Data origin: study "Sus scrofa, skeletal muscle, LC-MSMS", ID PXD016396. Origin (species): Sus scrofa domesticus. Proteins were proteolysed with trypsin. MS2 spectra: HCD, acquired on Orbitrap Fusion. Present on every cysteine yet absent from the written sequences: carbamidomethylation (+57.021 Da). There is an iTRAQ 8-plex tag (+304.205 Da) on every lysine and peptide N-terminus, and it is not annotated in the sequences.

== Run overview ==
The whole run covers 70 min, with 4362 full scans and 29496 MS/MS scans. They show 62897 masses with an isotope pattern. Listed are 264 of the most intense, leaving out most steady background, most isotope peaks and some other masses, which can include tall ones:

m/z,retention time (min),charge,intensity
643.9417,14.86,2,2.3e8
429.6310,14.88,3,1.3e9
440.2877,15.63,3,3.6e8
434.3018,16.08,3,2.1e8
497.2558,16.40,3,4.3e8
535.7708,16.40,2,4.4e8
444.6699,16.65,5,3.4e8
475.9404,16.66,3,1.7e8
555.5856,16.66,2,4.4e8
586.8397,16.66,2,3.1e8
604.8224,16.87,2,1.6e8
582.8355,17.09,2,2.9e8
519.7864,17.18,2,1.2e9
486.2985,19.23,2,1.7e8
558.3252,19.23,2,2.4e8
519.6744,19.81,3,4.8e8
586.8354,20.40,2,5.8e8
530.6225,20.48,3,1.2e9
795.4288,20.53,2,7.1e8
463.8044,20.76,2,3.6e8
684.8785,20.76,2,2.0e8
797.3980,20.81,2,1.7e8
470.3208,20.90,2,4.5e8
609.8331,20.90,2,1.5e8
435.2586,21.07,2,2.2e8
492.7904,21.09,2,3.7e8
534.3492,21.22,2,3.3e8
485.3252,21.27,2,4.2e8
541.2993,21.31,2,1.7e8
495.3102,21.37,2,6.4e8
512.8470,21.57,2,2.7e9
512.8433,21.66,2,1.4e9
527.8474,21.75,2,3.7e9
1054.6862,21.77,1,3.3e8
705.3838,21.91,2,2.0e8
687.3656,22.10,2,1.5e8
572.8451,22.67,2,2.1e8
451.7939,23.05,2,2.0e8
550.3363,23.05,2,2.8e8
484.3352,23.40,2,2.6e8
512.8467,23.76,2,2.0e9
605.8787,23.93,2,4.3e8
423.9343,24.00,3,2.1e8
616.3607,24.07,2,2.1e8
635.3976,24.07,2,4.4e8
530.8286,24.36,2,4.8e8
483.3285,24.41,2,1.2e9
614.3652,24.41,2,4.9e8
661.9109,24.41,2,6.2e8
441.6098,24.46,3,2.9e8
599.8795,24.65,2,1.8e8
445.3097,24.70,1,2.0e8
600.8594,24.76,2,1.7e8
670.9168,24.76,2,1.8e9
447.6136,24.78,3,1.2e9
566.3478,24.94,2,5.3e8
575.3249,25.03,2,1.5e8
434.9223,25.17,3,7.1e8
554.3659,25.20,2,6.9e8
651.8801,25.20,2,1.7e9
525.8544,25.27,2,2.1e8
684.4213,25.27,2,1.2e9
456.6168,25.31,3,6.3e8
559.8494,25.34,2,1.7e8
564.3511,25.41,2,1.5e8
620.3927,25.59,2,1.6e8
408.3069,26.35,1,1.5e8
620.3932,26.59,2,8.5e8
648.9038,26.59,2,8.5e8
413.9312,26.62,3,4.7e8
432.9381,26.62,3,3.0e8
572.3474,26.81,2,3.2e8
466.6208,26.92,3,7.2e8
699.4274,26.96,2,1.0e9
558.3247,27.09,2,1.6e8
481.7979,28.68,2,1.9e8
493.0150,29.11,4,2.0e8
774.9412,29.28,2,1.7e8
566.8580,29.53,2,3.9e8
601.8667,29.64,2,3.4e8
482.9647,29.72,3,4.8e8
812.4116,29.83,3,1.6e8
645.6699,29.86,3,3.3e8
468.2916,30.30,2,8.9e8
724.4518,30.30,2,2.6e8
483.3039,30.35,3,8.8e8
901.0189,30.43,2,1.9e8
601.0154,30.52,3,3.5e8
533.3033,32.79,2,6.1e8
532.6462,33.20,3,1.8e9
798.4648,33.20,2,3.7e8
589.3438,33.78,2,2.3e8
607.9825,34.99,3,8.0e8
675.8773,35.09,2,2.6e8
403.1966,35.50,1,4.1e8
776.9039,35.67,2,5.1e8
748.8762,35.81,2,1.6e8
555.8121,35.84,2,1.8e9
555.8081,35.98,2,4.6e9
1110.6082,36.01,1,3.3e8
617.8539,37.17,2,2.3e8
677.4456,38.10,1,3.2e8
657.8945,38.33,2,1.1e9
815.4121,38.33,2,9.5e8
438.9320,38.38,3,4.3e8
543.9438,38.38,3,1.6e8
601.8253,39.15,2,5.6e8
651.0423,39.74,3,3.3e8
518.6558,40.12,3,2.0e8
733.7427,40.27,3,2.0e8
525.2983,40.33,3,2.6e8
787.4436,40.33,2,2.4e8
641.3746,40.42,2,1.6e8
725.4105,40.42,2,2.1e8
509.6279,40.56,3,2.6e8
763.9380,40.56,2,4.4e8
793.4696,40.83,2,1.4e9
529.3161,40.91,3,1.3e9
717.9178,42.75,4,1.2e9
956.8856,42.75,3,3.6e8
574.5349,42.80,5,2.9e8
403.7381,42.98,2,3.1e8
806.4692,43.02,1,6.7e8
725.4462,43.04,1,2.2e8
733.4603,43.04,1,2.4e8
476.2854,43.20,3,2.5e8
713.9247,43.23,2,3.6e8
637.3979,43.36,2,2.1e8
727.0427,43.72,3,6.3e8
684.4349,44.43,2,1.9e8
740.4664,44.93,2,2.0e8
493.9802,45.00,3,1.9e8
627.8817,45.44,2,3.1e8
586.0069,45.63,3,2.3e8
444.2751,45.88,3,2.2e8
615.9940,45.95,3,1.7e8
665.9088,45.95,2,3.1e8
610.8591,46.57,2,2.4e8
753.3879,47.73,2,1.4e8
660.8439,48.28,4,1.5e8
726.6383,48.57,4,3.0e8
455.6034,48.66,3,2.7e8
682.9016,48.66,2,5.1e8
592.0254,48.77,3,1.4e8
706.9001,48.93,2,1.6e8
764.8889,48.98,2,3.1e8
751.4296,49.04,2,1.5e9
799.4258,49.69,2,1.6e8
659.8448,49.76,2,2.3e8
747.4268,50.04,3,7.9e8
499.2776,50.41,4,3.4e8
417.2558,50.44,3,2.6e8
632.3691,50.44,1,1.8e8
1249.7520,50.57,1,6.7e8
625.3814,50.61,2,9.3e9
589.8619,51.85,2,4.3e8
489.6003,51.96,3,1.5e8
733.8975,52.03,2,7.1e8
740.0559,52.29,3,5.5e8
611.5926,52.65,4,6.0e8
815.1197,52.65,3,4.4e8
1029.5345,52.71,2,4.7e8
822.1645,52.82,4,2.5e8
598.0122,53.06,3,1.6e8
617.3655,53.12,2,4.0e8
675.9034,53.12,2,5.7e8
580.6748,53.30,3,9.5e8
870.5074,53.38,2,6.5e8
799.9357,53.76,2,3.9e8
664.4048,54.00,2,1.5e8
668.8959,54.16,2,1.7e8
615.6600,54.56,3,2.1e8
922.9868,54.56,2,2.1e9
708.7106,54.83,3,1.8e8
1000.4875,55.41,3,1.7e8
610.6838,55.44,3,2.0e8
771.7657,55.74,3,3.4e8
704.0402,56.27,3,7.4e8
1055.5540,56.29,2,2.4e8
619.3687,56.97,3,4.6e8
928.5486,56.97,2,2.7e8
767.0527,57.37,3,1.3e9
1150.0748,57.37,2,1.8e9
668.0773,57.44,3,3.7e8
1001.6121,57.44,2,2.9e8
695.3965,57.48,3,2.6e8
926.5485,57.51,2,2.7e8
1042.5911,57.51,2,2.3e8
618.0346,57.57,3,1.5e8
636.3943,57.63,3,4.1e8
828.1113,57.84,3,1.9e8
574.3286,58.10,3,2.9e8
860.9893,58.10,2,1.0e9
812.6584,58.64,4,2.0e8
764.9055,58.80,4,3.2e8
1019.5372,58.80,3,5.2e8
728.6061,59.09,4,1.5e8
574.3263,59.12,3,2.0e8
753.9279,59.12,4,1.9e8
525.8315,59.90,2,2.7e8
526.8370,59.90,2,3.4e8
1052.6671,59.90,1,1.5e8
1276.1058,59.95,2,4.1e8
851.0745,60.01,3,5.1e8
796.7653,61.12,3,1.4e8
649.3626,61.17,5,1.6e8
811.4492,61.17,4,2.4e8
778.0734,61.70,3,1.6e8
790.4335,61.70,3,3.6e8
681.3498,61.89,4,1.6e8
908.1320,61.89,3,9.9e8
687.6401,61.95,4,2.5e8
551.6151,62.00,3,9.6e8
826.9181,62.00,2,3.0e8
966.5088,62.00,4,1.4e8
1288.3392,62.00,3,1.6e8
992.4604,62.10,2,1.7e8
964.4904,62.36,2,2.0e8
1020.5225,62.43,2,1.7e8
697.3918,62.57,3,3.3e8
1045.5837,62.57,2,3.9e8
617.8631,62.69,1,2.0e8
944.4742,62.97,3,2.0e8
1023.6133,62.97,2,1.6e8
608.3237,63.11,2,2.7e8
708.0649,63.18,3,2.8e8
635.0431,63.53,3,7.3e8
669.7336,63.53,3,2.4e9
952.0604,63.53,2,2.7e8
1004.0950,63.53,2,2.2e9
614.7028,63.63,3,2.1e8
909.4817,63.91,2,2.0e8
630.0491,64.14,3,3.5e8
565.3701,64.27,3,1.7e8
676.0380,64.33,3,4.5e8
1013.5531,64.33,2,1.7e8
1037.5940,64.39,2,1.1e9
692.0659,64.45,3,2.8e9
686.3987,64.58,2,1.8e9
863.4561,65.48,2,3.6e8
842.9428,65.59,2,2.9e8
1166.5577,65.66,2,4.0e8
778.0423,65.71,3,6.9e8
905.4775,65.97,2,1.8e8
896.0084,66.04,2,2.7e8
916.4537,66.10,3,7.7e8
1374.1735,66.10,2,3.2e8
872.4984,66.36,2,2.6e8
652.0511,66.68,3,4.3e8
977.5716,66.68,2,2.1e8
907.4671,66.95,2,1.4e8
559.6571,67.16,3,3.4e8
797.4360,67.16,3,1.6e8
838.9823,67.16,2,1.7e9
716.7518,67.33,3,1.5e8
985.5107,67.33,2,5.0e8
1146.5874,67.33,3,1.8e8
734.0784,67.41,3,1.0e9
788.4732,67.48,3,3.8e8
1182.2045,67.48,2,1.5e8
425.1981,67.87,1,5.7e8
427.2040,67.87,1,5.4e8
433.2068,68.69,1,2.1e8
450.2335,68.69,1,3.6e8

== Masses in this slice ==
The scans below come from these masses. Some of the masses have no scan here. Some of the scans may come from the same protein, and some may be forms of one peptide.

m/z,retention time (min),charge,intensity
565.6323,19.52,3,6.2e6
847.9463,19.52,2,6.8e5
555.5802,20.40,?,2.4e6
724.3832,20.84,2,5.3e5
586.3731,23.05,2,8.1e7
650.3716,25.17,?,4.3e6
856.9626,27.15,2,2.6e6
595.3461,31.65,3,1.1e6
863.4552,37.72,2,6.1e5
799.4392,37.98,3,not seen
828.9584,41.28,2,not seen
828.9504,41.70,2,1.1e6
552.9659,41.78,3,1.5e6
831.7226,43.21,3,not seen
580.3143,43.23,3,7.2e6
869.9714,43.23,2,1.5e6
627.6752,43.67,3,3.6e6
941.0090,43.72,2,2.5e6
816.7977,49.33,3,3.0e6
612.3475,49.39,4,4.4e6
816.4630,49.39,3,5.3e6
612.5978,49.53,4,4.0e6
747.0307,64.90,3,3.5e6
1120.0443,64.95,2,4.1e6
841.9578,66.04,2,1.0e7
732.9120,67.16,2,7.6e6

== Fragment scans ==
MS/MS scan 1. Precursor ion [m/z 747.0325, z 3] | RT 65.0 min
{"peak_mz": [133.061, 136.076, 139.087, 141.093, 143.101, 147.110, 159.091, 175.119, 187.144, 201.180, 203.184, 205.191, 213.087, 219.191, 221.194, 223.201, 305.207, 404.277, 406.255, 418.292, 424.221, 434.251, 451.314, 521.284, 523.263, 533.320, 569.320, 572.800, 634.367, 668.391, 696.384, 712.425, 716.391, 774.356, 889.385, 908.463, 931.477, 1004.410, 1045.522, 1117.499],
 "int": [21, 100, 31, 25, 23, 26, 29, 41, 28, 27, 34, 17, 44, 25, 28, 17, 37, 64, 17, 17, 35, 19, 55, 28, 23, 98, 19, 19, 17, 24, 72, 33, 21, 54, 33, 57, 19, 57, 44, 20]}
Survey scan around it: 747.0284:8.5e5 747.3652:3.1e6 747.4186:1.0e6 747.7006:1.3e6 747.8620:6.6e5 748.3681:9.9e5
Top hit: VEYPDLTIDDSYWYR - 99%
Protein: Laminin subunit alpha-2 (A0A8D1AS40)
Ions assigned: 175.12 y(1) | 774.36 y(5) | 889.39 y(6) | 1004.41 y(7) | 1117.50 y(8) | 404.28 b(1) | 533.32 b(2) | 696.38 b(3) | 908.46 b(5) | 668.39 a(3) | 213.09 int PD | 136.08 Y immonium | 159.09 W immonium

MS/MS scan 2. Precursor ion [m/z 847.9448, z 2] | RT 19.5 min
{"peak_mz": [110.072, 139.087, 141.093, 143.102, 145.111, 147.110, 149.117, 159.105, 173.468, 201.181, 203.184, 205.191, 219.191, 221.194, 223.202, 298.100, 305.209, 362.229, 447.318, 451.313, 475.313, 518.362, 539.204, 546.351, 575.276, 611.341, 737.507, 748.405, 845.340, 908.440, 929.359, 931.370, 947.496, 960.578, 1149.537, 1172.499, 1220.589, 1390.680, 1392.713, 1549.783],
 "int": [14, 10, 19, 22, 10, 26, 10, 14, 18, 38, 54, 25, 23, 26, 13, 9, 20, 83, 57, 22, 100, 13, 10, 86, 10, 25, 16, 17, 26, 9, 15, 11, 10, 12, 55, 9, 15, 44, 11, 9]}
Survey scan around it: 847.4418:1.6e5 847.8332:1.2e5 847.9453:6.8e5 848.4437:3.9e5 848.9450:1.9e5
Top hit: GLAPGSCHCK - 99%
Protein: Laminin subunit alpha-2 (A0A8D1AS40)
Ions assigned: 451.31 y(1) | 611.34 y(2) | 748.41 y(3) | 908.44 y(4) | 1149.54 y(7) | 575.28 y(7)++ | 1220.59 y(8) | 362.23 b(1) | 475.31 b(2) | 546.35 b(3) | 947.50 b(7) | 447.32 a(2) | 518.36 a(3) | 110.07 H immonium | 305.21 cleaved tag

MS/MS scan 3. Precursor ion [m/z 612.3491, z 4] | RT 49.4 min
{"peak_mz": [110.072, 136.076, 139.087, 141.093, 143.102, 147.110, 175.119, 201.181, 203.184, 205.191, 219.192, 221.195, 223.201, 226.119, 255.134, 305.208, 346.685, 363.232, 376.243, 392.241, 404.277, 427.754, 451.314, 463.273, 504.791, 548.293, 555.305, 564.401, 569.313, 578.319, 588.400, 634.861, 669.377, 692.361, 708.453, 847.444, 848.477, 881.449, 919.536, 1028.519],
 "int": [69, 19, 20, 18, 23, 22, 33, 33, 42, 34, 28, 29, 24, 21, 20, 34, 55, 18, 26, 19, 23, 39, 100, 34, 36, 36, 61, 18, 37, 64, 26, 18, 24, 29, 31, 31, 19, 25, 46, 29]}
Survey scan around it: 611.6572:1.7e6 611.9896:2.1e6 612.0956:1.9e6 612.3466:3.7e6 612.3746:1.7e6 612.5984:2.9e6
Top hit: VLAHEATELSTGPQGSLK - 99%
Protein: Laminin subunit alpha-2 (A0A8D1AS40)
Ions assigned: 451.31 y(1) | 564.40 y(2) | 708.45 y(4) | 404.28 b(1) | 588.40 b(3) | 363.23 b(4)++ | 427.75 b(5)++ | 463.27 b(6)++ | 578.32 b(8)++ | 634.86 b(9)++ | 504.79 b(7)-H2O++ | 569.31 b(8)-H2O++ | 669.38 b(10)-H2O++ | 226.12 int PQ | 110.07 H immonium

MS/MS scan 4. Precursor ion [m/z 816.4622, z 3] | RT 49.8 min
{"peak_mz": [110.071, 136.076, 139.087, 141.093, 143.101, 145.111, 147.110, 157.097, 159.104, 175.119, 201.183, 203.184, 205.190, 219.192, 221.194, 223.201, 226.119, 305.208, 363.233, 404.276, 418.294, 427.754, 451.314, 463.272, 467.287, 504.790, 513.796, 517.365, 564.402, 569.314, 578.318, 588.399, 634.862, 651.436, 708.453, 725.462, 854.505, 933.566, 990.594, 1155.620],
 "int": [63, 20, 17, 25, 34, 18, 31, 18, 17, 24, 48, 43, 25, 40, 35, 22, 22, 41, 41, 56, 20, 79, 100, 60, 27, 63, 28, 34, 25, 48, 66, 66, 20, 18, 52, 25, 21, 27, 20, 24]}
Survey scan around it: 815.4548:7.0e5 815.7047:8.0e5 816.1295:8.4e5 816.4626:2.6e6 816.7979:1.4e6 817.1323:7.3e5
Top hit: VLAHEATELSTGPQGSLK picked at isotope +1 - 99%
Protein: Laminin subunit alpha-2 (A0A8D1AS40)
Ions assigned: 451.31 y(1) | 564.40 y(2) | 651.44 y(3) | 708.45 y(4) | 933.57 y(6) | 467.29 y(6)++ | 990.59 y(7) | 404.28 b(1) | 517.37 b(2) | 588.40 b(3) | 725.46 b(4) | 363.23 b(4)++ | 854.51 b(5) | 427.75 b(5)++ | 463.27 b(6)++ | 513.80 b(7)++ | 1155.62 b(8) | 578.32 b(8)++ | 634.86 b(9)++ | 504.79 b(7)-H2O++ | 569.31 b(8)-H2O++ | 226.12 int PQ | 110.07 H immonium

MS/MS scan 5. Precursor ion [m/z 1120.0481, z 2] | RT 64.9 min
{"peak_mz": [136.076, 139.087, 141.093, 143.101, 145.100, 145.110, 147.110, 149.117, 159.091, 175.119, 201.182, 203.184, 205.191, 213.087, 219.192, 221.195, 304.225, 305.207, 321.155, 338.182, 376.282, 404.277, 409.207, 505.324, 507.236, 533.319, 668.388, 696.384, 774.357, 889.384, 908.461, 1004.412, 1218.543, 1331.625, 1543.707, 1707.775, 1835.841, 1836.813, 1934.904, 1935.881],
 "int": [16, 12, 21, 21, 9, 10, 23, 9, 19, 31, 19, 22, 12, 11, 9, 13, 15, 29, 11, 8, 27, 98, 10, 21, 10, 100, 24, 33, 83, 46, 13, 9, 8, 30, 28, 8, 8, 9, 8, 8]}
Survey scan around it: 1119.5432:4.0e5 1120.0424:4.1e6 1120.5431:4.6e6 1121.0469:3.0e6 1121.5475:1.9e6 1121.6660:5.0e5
Same neutral mass as scan 1, in a different charge state and at about the same time. The peaks in common include scan 1's b(1), b(2), b(3), b(5), y(1), y(5), y(6) and y(7).
Top hit: VEYPDLTIDDSYWYR - 99%
Protein: Laminin subunit alpha-2 (A0A8D1AS40)
Ions assigned: 175.12 y(1) | 338.18 y(2) | 774.36 y(5) | 889.38 y(6) | 1004.41 y(7) | 1218.54 y(9) | 1331.63 y(10) | 1543.71 y(12) | 404.28 b(1) | 533.32 b(2) | 696.38 b(3) | 908.46 b(5) | 321.16 y(2)-NH3 | 507.24 y(3)-NH3 | 376.28 a(1) | 505.32 a(2) | 668.39 a(3) | 213.09 int PD | 136.08 Y immonium | 159.09 W immonium

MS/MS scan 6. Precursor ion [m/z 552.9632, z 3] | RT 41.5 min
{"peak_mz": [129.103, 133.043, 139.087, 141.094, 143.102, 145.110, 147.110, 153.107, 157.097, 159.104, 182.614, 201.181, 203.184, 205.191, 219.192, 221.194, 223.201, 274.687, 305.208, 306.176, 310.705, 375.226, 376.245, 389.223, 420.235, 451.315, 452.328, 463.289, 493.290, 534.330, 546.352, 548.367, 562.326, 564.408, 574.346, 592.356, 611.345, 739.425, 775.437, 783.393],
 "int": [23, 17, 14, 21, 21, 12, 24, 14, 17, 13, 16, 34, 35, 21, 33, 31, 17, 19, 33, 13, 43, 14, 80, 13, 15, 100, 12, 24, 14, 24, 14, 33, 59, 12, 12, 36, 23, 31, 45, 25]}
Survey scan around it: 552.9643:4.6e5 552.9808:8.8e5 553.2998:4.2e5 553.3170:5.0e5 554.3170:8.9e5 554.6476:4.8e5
Top hit: AWVGGVGDCK - 90%
Protein: Branched-chain-amino-acid aminotransferase, mitochondrial (BCAT2, A0A8D1P2D0)
Ions assigned: 451.32 y(1) | 611.35 y(2) | 306.18 y(2)++ | 783.39 y(4) | 376.25 b(1) | 562.33 b(2) | 775.44 b(5) | 534.33 a(2) | 133.04 C(cam) immonium

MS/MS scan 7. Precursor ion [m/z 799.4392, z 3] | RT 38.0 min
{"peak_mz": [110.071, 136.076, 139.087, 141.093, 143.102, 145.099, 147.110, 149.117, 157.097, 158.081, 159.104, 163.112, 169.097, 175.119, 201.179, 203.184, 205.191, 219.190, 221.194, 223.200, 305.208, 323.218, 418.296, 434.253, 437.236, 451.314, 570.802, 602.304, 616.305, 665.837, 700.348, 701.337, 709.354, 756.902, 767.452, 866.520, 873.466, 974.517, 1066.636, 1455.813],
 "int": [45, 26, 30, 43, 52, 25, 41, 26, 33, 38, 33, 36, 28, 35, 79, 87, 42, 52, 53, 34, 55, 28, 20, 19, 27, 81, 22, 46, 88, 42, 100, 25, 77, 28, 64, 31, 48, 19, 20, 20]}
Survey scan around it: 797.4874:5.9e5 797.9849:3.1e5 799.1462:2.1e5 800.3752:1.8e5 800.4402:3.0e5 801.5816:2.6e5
Top hit: ERPADTPCVSLVSTQK - 99%
Protein: DUF4585 domain-containing protein (A0A8D1NIL6)
Ions assigned: 451.31 y(1) | 767.45 y(4) | 866.52 y(5) | 1066.64 y(7) | 434.25 b(1) | 873.47 b(5) | 437.24 b(5)++ | 974.52 b(6) | 616.31 b(8)++ | 665.84 b(9)++ | 709.35 b(10)++ | 700.35 b(10)-H2O++

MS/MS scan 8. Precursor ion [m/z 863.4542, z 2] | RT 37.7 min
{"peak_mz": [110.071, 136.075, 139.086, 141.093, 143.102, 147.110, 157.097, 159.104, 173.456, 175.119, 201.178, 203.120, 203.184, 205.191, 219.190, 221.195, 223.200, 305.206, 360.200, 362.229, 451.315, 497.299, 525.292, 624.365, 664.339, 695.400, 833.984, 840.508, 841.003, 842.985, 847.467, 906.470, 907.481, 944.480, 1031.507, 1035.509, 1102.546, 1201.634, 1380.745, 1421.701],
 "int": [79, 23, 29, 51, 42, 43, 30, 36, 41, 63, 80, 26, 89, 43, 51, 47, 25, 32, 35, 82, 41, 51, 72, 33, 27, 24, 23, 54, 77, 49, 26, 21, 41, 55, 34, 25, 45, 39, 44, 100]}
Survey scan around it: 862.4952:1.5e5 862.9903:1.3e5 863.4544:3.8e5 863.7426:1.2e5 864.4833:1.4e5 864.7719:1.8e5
Top hit: GYVASPSLTGEGQR - 99%
Protein: DUF4585 domain-containing protein (A0A8D1NIL6)
Ions assigned: 175.12 y(1) | 360.20 y(3) | 944.48 y(9) | 1031.51 y(10) | 1102.55 y(11) | 1201.63 y(12) | 362.23 b(1) | 525.29 b(2) | 624.37 b(3) | 695.40 b(4) | 497.30 a(2) | 136.08 Y immonium

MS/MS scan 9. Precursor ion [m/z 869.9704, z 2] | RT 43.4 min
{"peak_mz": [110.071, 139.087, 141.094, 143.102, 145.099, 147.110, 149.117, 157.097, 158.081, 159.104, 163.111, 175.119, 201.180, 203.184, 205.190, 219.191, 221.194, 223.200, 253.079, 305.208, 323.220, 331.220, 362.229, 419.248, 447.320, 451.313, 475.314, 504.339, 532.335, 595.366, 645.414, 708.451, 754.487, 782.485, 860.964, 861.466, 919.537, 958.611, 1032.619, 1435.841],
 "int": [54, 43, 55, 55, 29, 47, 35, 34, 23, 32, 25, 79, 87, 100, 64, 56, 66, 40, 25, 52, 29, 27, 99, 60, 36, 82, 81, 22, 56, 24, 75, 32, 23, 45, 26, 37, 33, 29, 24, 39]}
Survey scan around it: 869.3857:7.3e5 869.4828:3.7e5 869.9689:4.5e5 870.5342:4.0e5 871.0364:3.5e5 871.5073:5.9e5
Top hit: GIFTVQVDEDRR - 90%
Protein: Laminin subunit alpha-2 (A0A8D1AS40)
Ions assigned: 175.12 y(1) | 331.22 y(2) | 362.23 b(1) | 475.31 b(2) | 1032.62 b(7)-NH3 | 447.32 a(2) | 860.96 p-H2O++ | 861.47 p-NH3++

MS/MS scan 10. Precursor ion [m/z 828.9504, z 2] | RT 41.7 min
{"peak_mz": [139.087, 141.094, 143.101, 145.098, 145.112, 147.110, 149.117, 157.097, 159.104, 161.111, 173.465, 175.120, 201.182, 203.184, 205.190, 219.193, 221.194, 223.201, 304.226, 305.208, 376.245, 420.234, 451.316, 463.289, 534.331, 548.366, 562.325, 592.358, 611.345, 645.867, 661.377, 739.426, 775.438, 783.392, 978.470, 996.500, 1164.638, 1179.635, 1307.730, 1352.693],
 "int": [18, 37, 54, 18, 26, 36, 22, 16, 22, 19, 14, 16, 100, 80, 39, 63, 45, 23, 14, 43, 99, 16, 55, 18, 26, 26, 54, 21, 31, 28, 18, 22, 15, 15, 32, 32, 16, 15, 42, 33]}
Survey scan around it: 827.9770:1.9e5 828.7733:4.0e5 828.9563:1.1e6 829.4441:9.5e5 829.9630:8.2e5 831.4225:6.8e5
The same neutral mass as scan 6, at another charge and at about the same time. The peaks in common include scan 6's b(1), b(2), b(5), y(1), y(2) and y(4).
Top hit: AWVGGVGDCK - 99%
Protein: Branched-chain-amino-acid aminotransferase, mitochondrial (BCAT2, A0A8D1P2D0)
Ions assigned: 451.32 y(1) | 611.35 y(2) | 783.39 y(4) | 996.50 y(7) | 376.25 b(1) | 562.33 b(2) | 775.44 b(5) | 534.33 a(2) | 305.21 cleaved tag

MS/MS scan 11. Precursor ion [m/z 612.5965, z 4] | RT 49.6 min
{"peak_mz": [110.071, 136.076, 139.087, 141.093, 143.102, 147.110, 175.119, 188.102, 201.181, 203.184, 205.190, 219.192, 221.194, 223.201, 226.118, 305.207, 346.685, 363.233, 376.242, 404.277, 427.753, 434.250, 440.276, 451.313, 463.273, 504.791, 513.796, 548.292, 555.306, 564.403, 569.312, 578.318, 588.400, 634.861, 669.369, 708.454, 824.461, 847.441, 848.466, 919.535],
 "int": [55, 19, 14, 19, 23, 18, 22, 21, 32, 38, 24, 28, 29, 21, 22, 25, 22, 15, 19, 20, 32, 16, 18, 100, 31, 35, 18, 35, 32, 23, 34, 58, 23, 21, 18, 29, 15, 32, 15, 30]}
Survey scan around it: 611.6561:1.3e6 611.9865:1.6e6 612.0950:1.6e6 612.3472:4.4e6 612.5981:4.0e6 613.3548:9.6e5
Top hit: VLAHEATELSTGPQGSLK picked at isotope +1 - 95%
Protein: Laminin subunit alpha-2 (A0A8D1AS40)
Ions assigned: 451.31 y(1) | 564.40 y(2) | 708.45 y(4) | 404.28 b(1) | 588.40 b(3) | 363.23 b(4)++ | 427.75 b(5)++ | 463.27 b(6)++ | 513.80 b(7)++ | 578.32 b(8)++ | 634.86 b(9)++ | 504.79 b(7)-H2O++ | 569.31 b(8)-H2O++ | 669.37 b(10)-H2O++ | 226.12 int PQ | 110.07 H immonium

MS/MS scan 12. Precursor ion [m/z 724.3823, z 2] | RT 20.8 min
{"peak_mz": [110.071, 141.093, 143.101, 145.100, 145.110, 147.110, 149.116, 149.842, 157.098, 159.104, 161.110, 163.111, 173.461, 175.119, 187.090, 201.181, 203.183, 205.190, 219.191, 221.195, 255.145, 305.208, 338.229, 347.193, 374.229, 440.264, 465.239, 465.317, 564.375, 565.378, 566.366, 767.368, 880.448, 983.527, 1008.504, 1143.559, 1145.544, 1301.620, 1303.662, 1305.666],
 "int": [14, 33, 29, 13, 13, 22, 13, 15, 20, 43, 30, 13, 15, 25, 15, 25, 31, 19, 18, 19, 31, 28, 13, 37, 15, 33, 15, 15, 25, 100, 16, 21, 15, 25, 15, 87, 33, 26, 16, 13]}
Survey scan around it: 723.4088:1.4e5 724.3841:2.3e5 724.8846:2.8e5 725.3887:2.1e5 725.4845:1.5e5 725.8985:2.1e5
Top hit: CSSQLQPAPR - 99%
Protein: Insulin receptor substrate 1 (IRS1, A0A8D1MVF3)
Ions assigned: 175.12 y(1) | 440.26 y(4) | 983.53 y(9) | 465.24 b(1) | 767.37 b(4) | 880.45 b(5) | 1008.50 b(6) | 255.15 y(2)-NH3

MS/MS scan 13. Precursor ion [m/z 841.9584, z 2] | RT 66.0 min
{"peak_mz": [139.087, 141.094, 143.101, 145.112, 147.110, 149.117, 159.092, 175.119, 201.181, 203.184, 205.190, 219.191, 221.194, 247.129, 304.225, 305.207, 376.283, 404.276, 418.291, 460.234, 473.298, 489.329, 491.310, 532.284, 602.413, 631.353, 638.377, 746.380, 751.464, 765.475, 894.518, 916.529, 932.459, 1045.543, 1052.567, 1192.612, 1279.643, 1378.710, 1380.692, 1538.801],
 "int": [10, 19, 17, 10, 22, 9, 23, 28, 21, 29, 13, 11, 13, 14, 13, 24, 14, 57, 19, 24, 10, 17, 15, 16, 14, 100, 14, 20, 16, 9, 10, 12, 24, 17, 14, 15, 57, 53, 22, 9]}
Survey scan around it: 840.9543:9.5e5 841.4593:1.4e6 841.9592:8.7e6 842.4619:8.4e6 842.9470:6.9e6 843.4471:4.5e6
Top hit: VSFLWDVGSGVGR - 99%
Protein: Laminin subunit alpha-2 (A0A8D1AS40)
Ions assigned: 175.12 y(1) | 532.28 y(6) | 631.35 y(7) | 746.38 y(8) | 932.46 y(9) | 1045.54 y(10) | 1192.61 y(11) | 1279.64 y(12) | 491.31 b(2) | 638.38 b(3) | 751.46 b(4) | 1052.57 b(6) | 473.30 b(2)-H2O | 376.28 a(1) | 159.09 W immonium

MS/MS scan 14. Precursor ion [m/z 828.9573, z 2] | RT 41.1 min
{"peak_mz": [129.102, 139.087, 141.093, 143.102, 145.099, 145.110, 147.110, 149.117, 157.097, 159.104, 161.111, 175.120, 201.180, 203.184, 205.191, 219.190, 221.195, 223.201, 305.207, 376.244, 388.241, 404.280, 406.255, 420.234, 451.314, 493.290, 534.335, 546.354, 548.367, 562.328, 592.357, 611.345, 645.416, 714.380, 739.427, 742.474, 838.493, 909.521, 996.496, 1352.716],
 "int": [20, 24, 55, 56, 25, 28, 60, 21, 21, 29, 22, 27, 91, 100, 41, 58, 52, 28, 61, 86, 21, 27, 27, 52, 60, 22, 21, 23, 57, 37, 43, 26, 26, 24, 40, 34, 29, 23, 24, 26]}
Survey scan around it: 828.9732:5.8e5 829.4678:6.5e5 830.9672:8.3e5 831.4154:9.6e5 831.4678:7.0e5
Same precursor as scan 10. Shared peaks include that scan's b(1), b(2), y(1), y(2) and y(7).
Top hit: AWVGGVGDCK - 90%
Protein: Branched-chain-amino-acid aminotransferase, mitochondrial (BCAT2, A0A8D1P2D0)
Ions assigned: 451.31 y(1) | 611.35 y(2) | 996.50 y(7) | 376.24 b(1) | 562.33 b(2) | 534.34 a(2) | 305.21 cleaved tag

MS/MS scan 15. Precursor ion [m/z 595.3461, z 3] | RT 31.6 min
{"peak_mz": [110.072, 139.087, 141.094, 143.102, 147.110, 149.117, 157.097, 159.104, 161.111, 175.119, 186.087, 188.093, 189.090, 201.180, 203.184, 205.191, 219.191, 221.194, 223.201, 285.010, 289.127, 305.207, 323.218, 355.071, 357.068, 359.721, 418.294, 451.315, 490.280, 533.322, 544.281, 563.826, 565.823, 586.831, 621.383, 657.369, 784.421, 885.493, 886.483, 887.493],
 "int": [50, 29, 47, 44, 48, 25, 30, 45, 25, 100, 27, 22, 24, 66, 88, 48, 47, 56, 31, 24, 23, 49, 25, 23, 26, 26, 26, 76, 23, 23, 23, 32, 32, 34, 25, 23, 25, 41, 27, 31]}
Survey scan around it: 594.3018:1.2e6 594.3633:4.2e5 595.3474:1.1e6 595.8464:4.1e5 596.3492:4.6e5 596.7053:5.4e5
Top hit: no confident match

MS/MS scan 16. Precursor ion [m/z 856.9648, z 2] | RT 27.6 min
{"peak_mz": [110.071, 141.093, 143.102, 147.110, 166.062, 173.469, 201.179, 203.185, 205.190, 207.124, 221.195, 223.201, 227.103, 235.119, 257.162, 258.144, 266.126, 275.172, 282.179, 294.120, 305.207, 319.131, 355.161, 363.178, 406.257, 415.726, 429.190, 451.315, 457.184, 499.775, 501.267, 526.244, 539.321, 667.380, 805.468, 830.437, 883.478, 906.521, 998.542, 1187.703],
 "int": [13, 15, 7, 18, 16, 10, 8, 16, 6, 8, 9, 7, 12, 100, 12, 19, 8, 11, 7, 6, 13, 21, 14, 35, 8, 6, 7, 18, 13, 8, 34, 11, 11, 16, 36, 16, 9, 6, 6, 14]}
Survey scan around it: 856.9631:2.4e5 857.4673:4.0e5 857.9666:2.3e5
Top hit: no confident match

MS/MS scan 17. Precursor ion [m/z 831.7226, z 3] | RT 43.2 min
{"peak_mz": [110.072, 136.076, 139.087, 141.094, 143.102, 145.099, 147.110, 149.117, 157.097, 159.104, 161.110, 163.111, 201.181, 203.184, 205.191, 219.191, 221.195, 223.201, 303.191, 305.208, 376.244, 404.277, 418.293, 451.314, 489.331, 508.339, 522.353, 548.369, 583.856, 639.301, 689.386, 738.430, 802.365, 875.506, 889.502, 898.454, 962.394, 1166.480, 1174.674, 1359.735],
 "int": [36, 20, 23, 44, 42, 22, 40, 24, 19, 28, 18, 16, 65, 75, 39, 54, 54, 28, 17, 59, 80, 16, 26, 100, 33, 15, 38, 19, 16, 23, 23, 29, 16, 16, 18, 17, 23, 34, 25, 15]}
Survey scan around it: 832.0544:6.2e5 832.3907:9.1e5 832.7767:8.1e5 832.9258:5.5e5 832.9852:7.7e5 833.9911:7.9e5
Top hit: SSCYCFGVTTQCSEAK - 99%
Protein: Laminin subunit alpha-2 (A0A8D1AS40)
Ions assigned: 451.31 y(1) | 522.35 y(2) | 738.43 y(4) | 898.45 y(5) | 639.30 b(3) | 802.37 b(4) | 962.39 b(5) | 1166.48 b(7) | 136.08 Y immonium | 305.21 cleaved tag

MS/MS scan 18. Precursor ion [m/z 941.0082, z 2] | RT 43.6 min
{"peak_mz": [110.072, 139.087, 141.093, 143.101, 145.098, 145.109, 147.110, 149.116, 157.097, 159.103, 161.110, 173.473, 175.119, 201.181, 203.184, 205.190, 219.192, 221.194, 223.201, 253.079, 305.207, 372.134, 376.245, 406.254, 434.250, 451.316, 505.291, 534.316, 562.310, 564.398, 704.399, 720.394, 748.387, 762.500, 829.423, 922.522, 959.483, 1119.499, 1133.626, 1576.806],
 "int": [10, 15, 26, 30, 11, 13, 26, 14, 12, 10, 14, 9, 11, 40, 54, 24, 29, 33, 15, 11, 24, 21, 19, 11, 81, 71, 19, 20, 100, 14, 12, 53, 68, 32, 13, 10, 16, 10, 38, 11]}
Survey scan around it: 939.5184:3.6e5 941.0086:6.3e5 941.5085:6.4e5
Top hit: EQWPNCPTIK - 99%
Protein: Cathepsin B (CTSB, A1E295)
Ions assigned: 451.32 y(1) | 564.40 y(2) | 762.50 y(4) | 922.52 y(5) | 1133.63 y(7) | 434.25 b(1) | 562.31 b(2) | 748.39 b(3) | 959.48 b(5) | 1119.50 b(6) | 406.25 a(1) | 534.32 a(2) | 720.39 a(3) | 372.13 int PNC

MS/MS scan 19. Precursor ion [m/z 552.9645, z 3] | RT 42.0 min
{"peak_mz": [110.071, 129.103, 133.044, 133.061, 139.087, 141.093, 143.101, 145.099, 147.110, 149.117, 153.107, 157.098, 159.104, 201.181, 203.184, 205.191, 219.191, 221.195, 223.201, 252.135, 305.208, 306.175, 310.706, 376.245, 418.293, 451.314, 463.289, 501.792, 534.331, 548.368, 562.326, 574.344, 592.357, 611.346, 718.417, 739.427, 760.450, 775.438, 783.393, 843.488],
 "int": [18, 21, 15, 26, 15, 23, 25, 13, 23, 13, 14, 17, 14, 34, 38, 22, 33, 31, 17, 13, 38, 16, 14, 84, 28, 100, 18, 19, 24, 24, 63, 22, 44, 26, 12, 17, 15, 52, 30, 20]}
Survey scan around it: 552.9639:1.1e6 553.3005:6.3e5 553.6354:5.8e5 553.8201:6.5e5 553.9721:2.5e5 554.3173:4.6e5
Same precursor as scan 6 and at about the same time. The peaks in common include scan 6's b(1), b(2), b(5), y(1), y(2), y(2)++ and y(4).
Top hit: AWVGGVGDCK - 99%
Protein: Branched-chain-amino-acid aminotransferase, mitochondrial (BCAT2, A0A8D1P2D0)
Ions assigned: 451.31 y(1) | 611.35 y(2) | 306.18 y(2)++ | 783.39 y(4) | 376.25 b(1) | 562.33 b(2) | 718.42 b(4) | 775.44 b(5) | 534.33 a(2) | 133.04 C(cam) immonium

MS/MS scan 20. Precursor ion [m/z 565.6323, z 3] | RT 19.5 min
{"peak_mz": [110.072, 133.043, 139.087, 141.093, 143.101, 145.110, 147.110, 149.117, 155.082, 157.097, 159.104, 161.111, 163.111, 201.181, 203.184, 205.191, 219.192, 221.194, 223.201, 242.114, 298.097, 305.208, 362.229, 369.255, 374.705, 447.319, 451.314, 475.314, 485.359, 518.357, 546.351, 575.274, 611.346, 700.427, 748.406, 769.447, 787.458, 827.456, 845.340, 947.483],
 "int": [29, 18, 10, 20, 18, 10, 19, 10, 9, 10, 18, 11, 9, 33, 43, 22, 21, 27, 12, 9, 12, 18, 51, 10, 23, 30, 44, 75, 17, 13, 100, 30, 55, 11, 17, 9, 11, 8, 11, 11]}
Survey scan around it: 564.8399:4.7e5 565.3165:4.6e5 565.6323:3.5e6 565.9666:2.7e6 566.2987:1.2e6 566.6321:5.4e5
The same neutral mass as scan 2, at another charge and at about the same time. Shared peaks include that scan's b(1), b(2), b(3), b(7), y(1), y(2), y(3) and y(7)++.
Top hit: GLAPGSCHCK - 99%
Protein: Laminin subunit alpha-2 (A0A8D1AS40)
Ions assigned: 451.31 y(1) | 611.35 y(2) | 748.41 y(3) | 374.71 y(3)++ | 575.27 y(7)++ | 362.23 b(1) | 475.31 b(2) | 546.35 b(3) | 700.43 b(5) | 787.46 b(6) | 947.48 b(7) | 769.45 b(6)-H2O | 447.32 a(2) | 518.36 a(3) | 155.08 int PG | 242.11 int PGS | 298.10 int CH | 110.07 H immonium | 133.04 C(cam) immonium

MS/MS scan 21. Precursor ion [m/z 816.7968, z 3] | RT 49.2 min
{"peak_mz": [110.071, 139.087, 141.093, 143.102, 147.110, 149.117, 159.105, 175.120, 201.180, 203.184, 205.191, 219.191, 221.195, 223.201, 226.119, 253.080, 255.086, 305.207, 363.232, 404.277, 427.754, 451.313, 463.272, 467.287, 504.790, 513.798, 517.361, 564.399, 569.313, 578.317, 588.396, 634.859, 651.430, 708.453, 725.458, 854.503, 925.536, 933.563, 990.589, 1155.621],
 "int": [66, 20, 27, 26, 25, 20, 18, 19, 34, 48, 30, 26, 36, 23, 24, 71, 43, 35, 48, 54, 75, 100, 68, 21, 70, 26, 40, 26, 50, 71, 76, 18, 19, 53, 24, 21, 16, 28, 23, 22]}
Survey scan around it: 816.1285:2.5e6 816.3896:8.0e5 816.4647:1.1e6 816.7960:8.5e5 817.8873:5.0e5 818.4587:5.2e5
Top hit: VLAHEATELSTGPQGSLK picked at isotope +2 - 99%
Protein: Laminin subunit alpha-2 (A0A8D1AS40)
Ions assigned: 451.31 y(1) | 564.40 y(2) | 651.43 y(3) | 708.45 y(4) | 933.56 y(6) | 467.29 y(6)++ | 990.59 y(7) | 404.28 b(1) | 517.36 b(2) | 588.40 b(3) | 725.46 b(4) | 363.23 b(4)++ | 854.50 b(5) | 427.75 b(5)++ | 925.54 b(6) | 463.27 b(6)++ | 513.80 b(7)++ | 1155.62 b(8) | 578.32 b(8)++ | 634.86 b(9)++ | 504.79 b(7)-H2O++ | 569.31 b(8)-H2O++ | 226.12 int PQ | 110.07 H immonium

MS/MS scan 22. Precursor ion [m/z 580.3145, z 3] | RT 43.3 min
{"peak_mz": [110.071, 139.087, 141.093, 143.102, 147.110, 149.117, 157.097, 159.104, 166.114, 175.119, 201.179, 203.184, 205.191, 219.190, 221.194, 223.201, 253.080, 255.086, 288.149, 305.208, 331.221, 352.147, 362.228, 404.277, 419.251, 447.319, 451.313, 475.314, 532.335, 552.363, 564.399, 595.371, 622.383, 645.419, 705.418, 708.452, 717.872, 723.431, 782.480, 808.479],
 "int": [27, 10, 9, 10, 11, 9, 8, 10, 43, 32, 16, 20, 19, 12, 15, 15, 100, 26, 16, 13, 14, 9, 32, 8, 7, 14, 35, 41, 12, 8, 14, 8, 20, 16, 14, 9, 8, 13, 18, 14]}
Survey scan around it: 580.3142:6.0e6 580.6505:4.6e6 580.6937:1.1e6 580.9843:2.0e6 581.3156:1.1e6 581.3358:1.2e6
Same neutral mass as scan 9, at another charge and at about the same time. Recurring here: scan 9's b(1), b(2), y(1) and y(2).
Top hit: GIFTVQVDEDRR - 99%
Protein: Laminin subunit alpha-2 (A0A8D1AS40)
Ions assigned: 175.12 y(1) | 331.22 y(2) | 166.11 y(2)++ | 288.15 y(4)++ | 362.23 b(1) | 475.31 b(2) | 622.38 b(3) | 723.43 b(4) | 705.42 b(4)-H2O | 447.32 a(2)
Another precursor seems to contribute: NLLHHILSGK, charge 3, m/z 580.69; its peaks: 451.31 y(1) | 532.34 b(2) | 595.37 y(3) | 645.42 b(3) | 708.45 y(4) | 782.48 b(4)

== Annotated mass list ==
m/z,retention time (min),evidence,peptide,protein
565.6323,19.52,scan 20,GLAPGSCHCK,Laminin subunit alpha-2 (A0A8D1AS40)
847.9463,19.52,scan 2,GLAPGSCHCK,Laminin subunit alpha-2 (A0A8D1AS40)
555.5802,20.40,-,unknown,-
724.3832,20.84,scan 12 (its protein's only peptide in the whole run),CSSQLQPAPR,IRS1 (rests on one peptide)
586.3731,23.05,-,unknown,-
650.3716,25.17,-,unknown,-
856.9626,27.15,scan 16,unknown,-
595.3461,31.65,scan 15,unknown,-
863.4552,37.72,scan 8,GYVASPSLTGEGQR,DUF4585 domain-containing protein (A0A8D1NIL6)
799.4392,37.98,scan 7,ERPADTPCVSLVSTQK,DUF4585 domain-containing protein (A0A8D1NIL6)
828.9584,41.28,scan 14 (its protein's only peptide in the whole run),AWVGGVGDCK,BCAT2 (rests on one peptide)
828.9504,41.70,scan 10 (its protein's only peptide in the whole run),AWVGGVGDCK,BCAT2 (rests on one peptide)
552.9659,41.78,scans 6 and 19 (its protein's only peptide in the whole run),AWVGGVGDCK,BCAT2 (rests on one peptide)
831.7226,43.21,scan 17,SSCYCFGVTTQCSEAK,Laminin subunit alpha-2 (A0A8D1AS40)
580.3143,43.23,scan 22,GIFTVQVDEDRR,Laminin subunit alpha-2 (A0A8D1AS40)
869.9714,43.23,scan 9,GIFTVQVDEDRR,Laminin subunit alpha-2 (A0A8D1AS40)
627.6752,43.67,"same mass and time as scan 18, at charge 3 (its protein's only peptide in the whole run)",EQWPNCPTIK,CTSB (rests on one peptide)
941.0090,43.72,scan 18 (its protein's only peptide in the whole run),EQWPNCPTIK,CTSB (rests on one peptide)
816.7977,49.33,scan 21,VLAHEATELSTGPQGSLK picked at isotope +2,Laminin subunit alpha-2 (A0A8D1AS40)
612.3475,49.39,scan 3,VLAHEATELSTGPQGSLK,Laminin subunit alpha-2 (A0A8D1AS40)
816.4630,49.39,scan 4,VLAHEATELSTGPQGSLK picked at isotope +1,Laminin subunit alpha-2 (A0A8D1AS40)
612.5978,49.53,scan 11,VLAHEATELSTGPQGSLK picked at isotope +1,Laminin subunit alpha-2 (A0A8D1AS40)
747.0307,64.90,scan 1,VEYPDLTIDDSYWYR,Laminin subunit alpha-2 (A0A8D1AS40)
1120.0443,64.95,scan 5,VEYPDLTIDDSYWYR,Laminin subunit alpha-2 (A0A8D1AS40)
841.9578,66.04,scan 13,VSFLWDVGSGVGR,Laminin subunit alpha-2 (A0A8D1AS40)
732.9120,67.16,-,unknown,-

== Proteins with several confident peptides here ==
- Scans 1, 2, 3, 4, 5, 9, 11, 13, 17, 20, 21 and 22: 6 peptides of Laminin subunit alpha-2 (A0A8D1AS40). These scans cover residues 440-449, 1275-1290, 2058-2075, 2313-2340 and 2742-2753 of its 3232 residues.
- Scans 7 and 8: 2 peptides of DUF4585 domain-containing protein (A0A8D1NIL6). These scans cover residues 559-574 and 956-969 of its 1428 residues.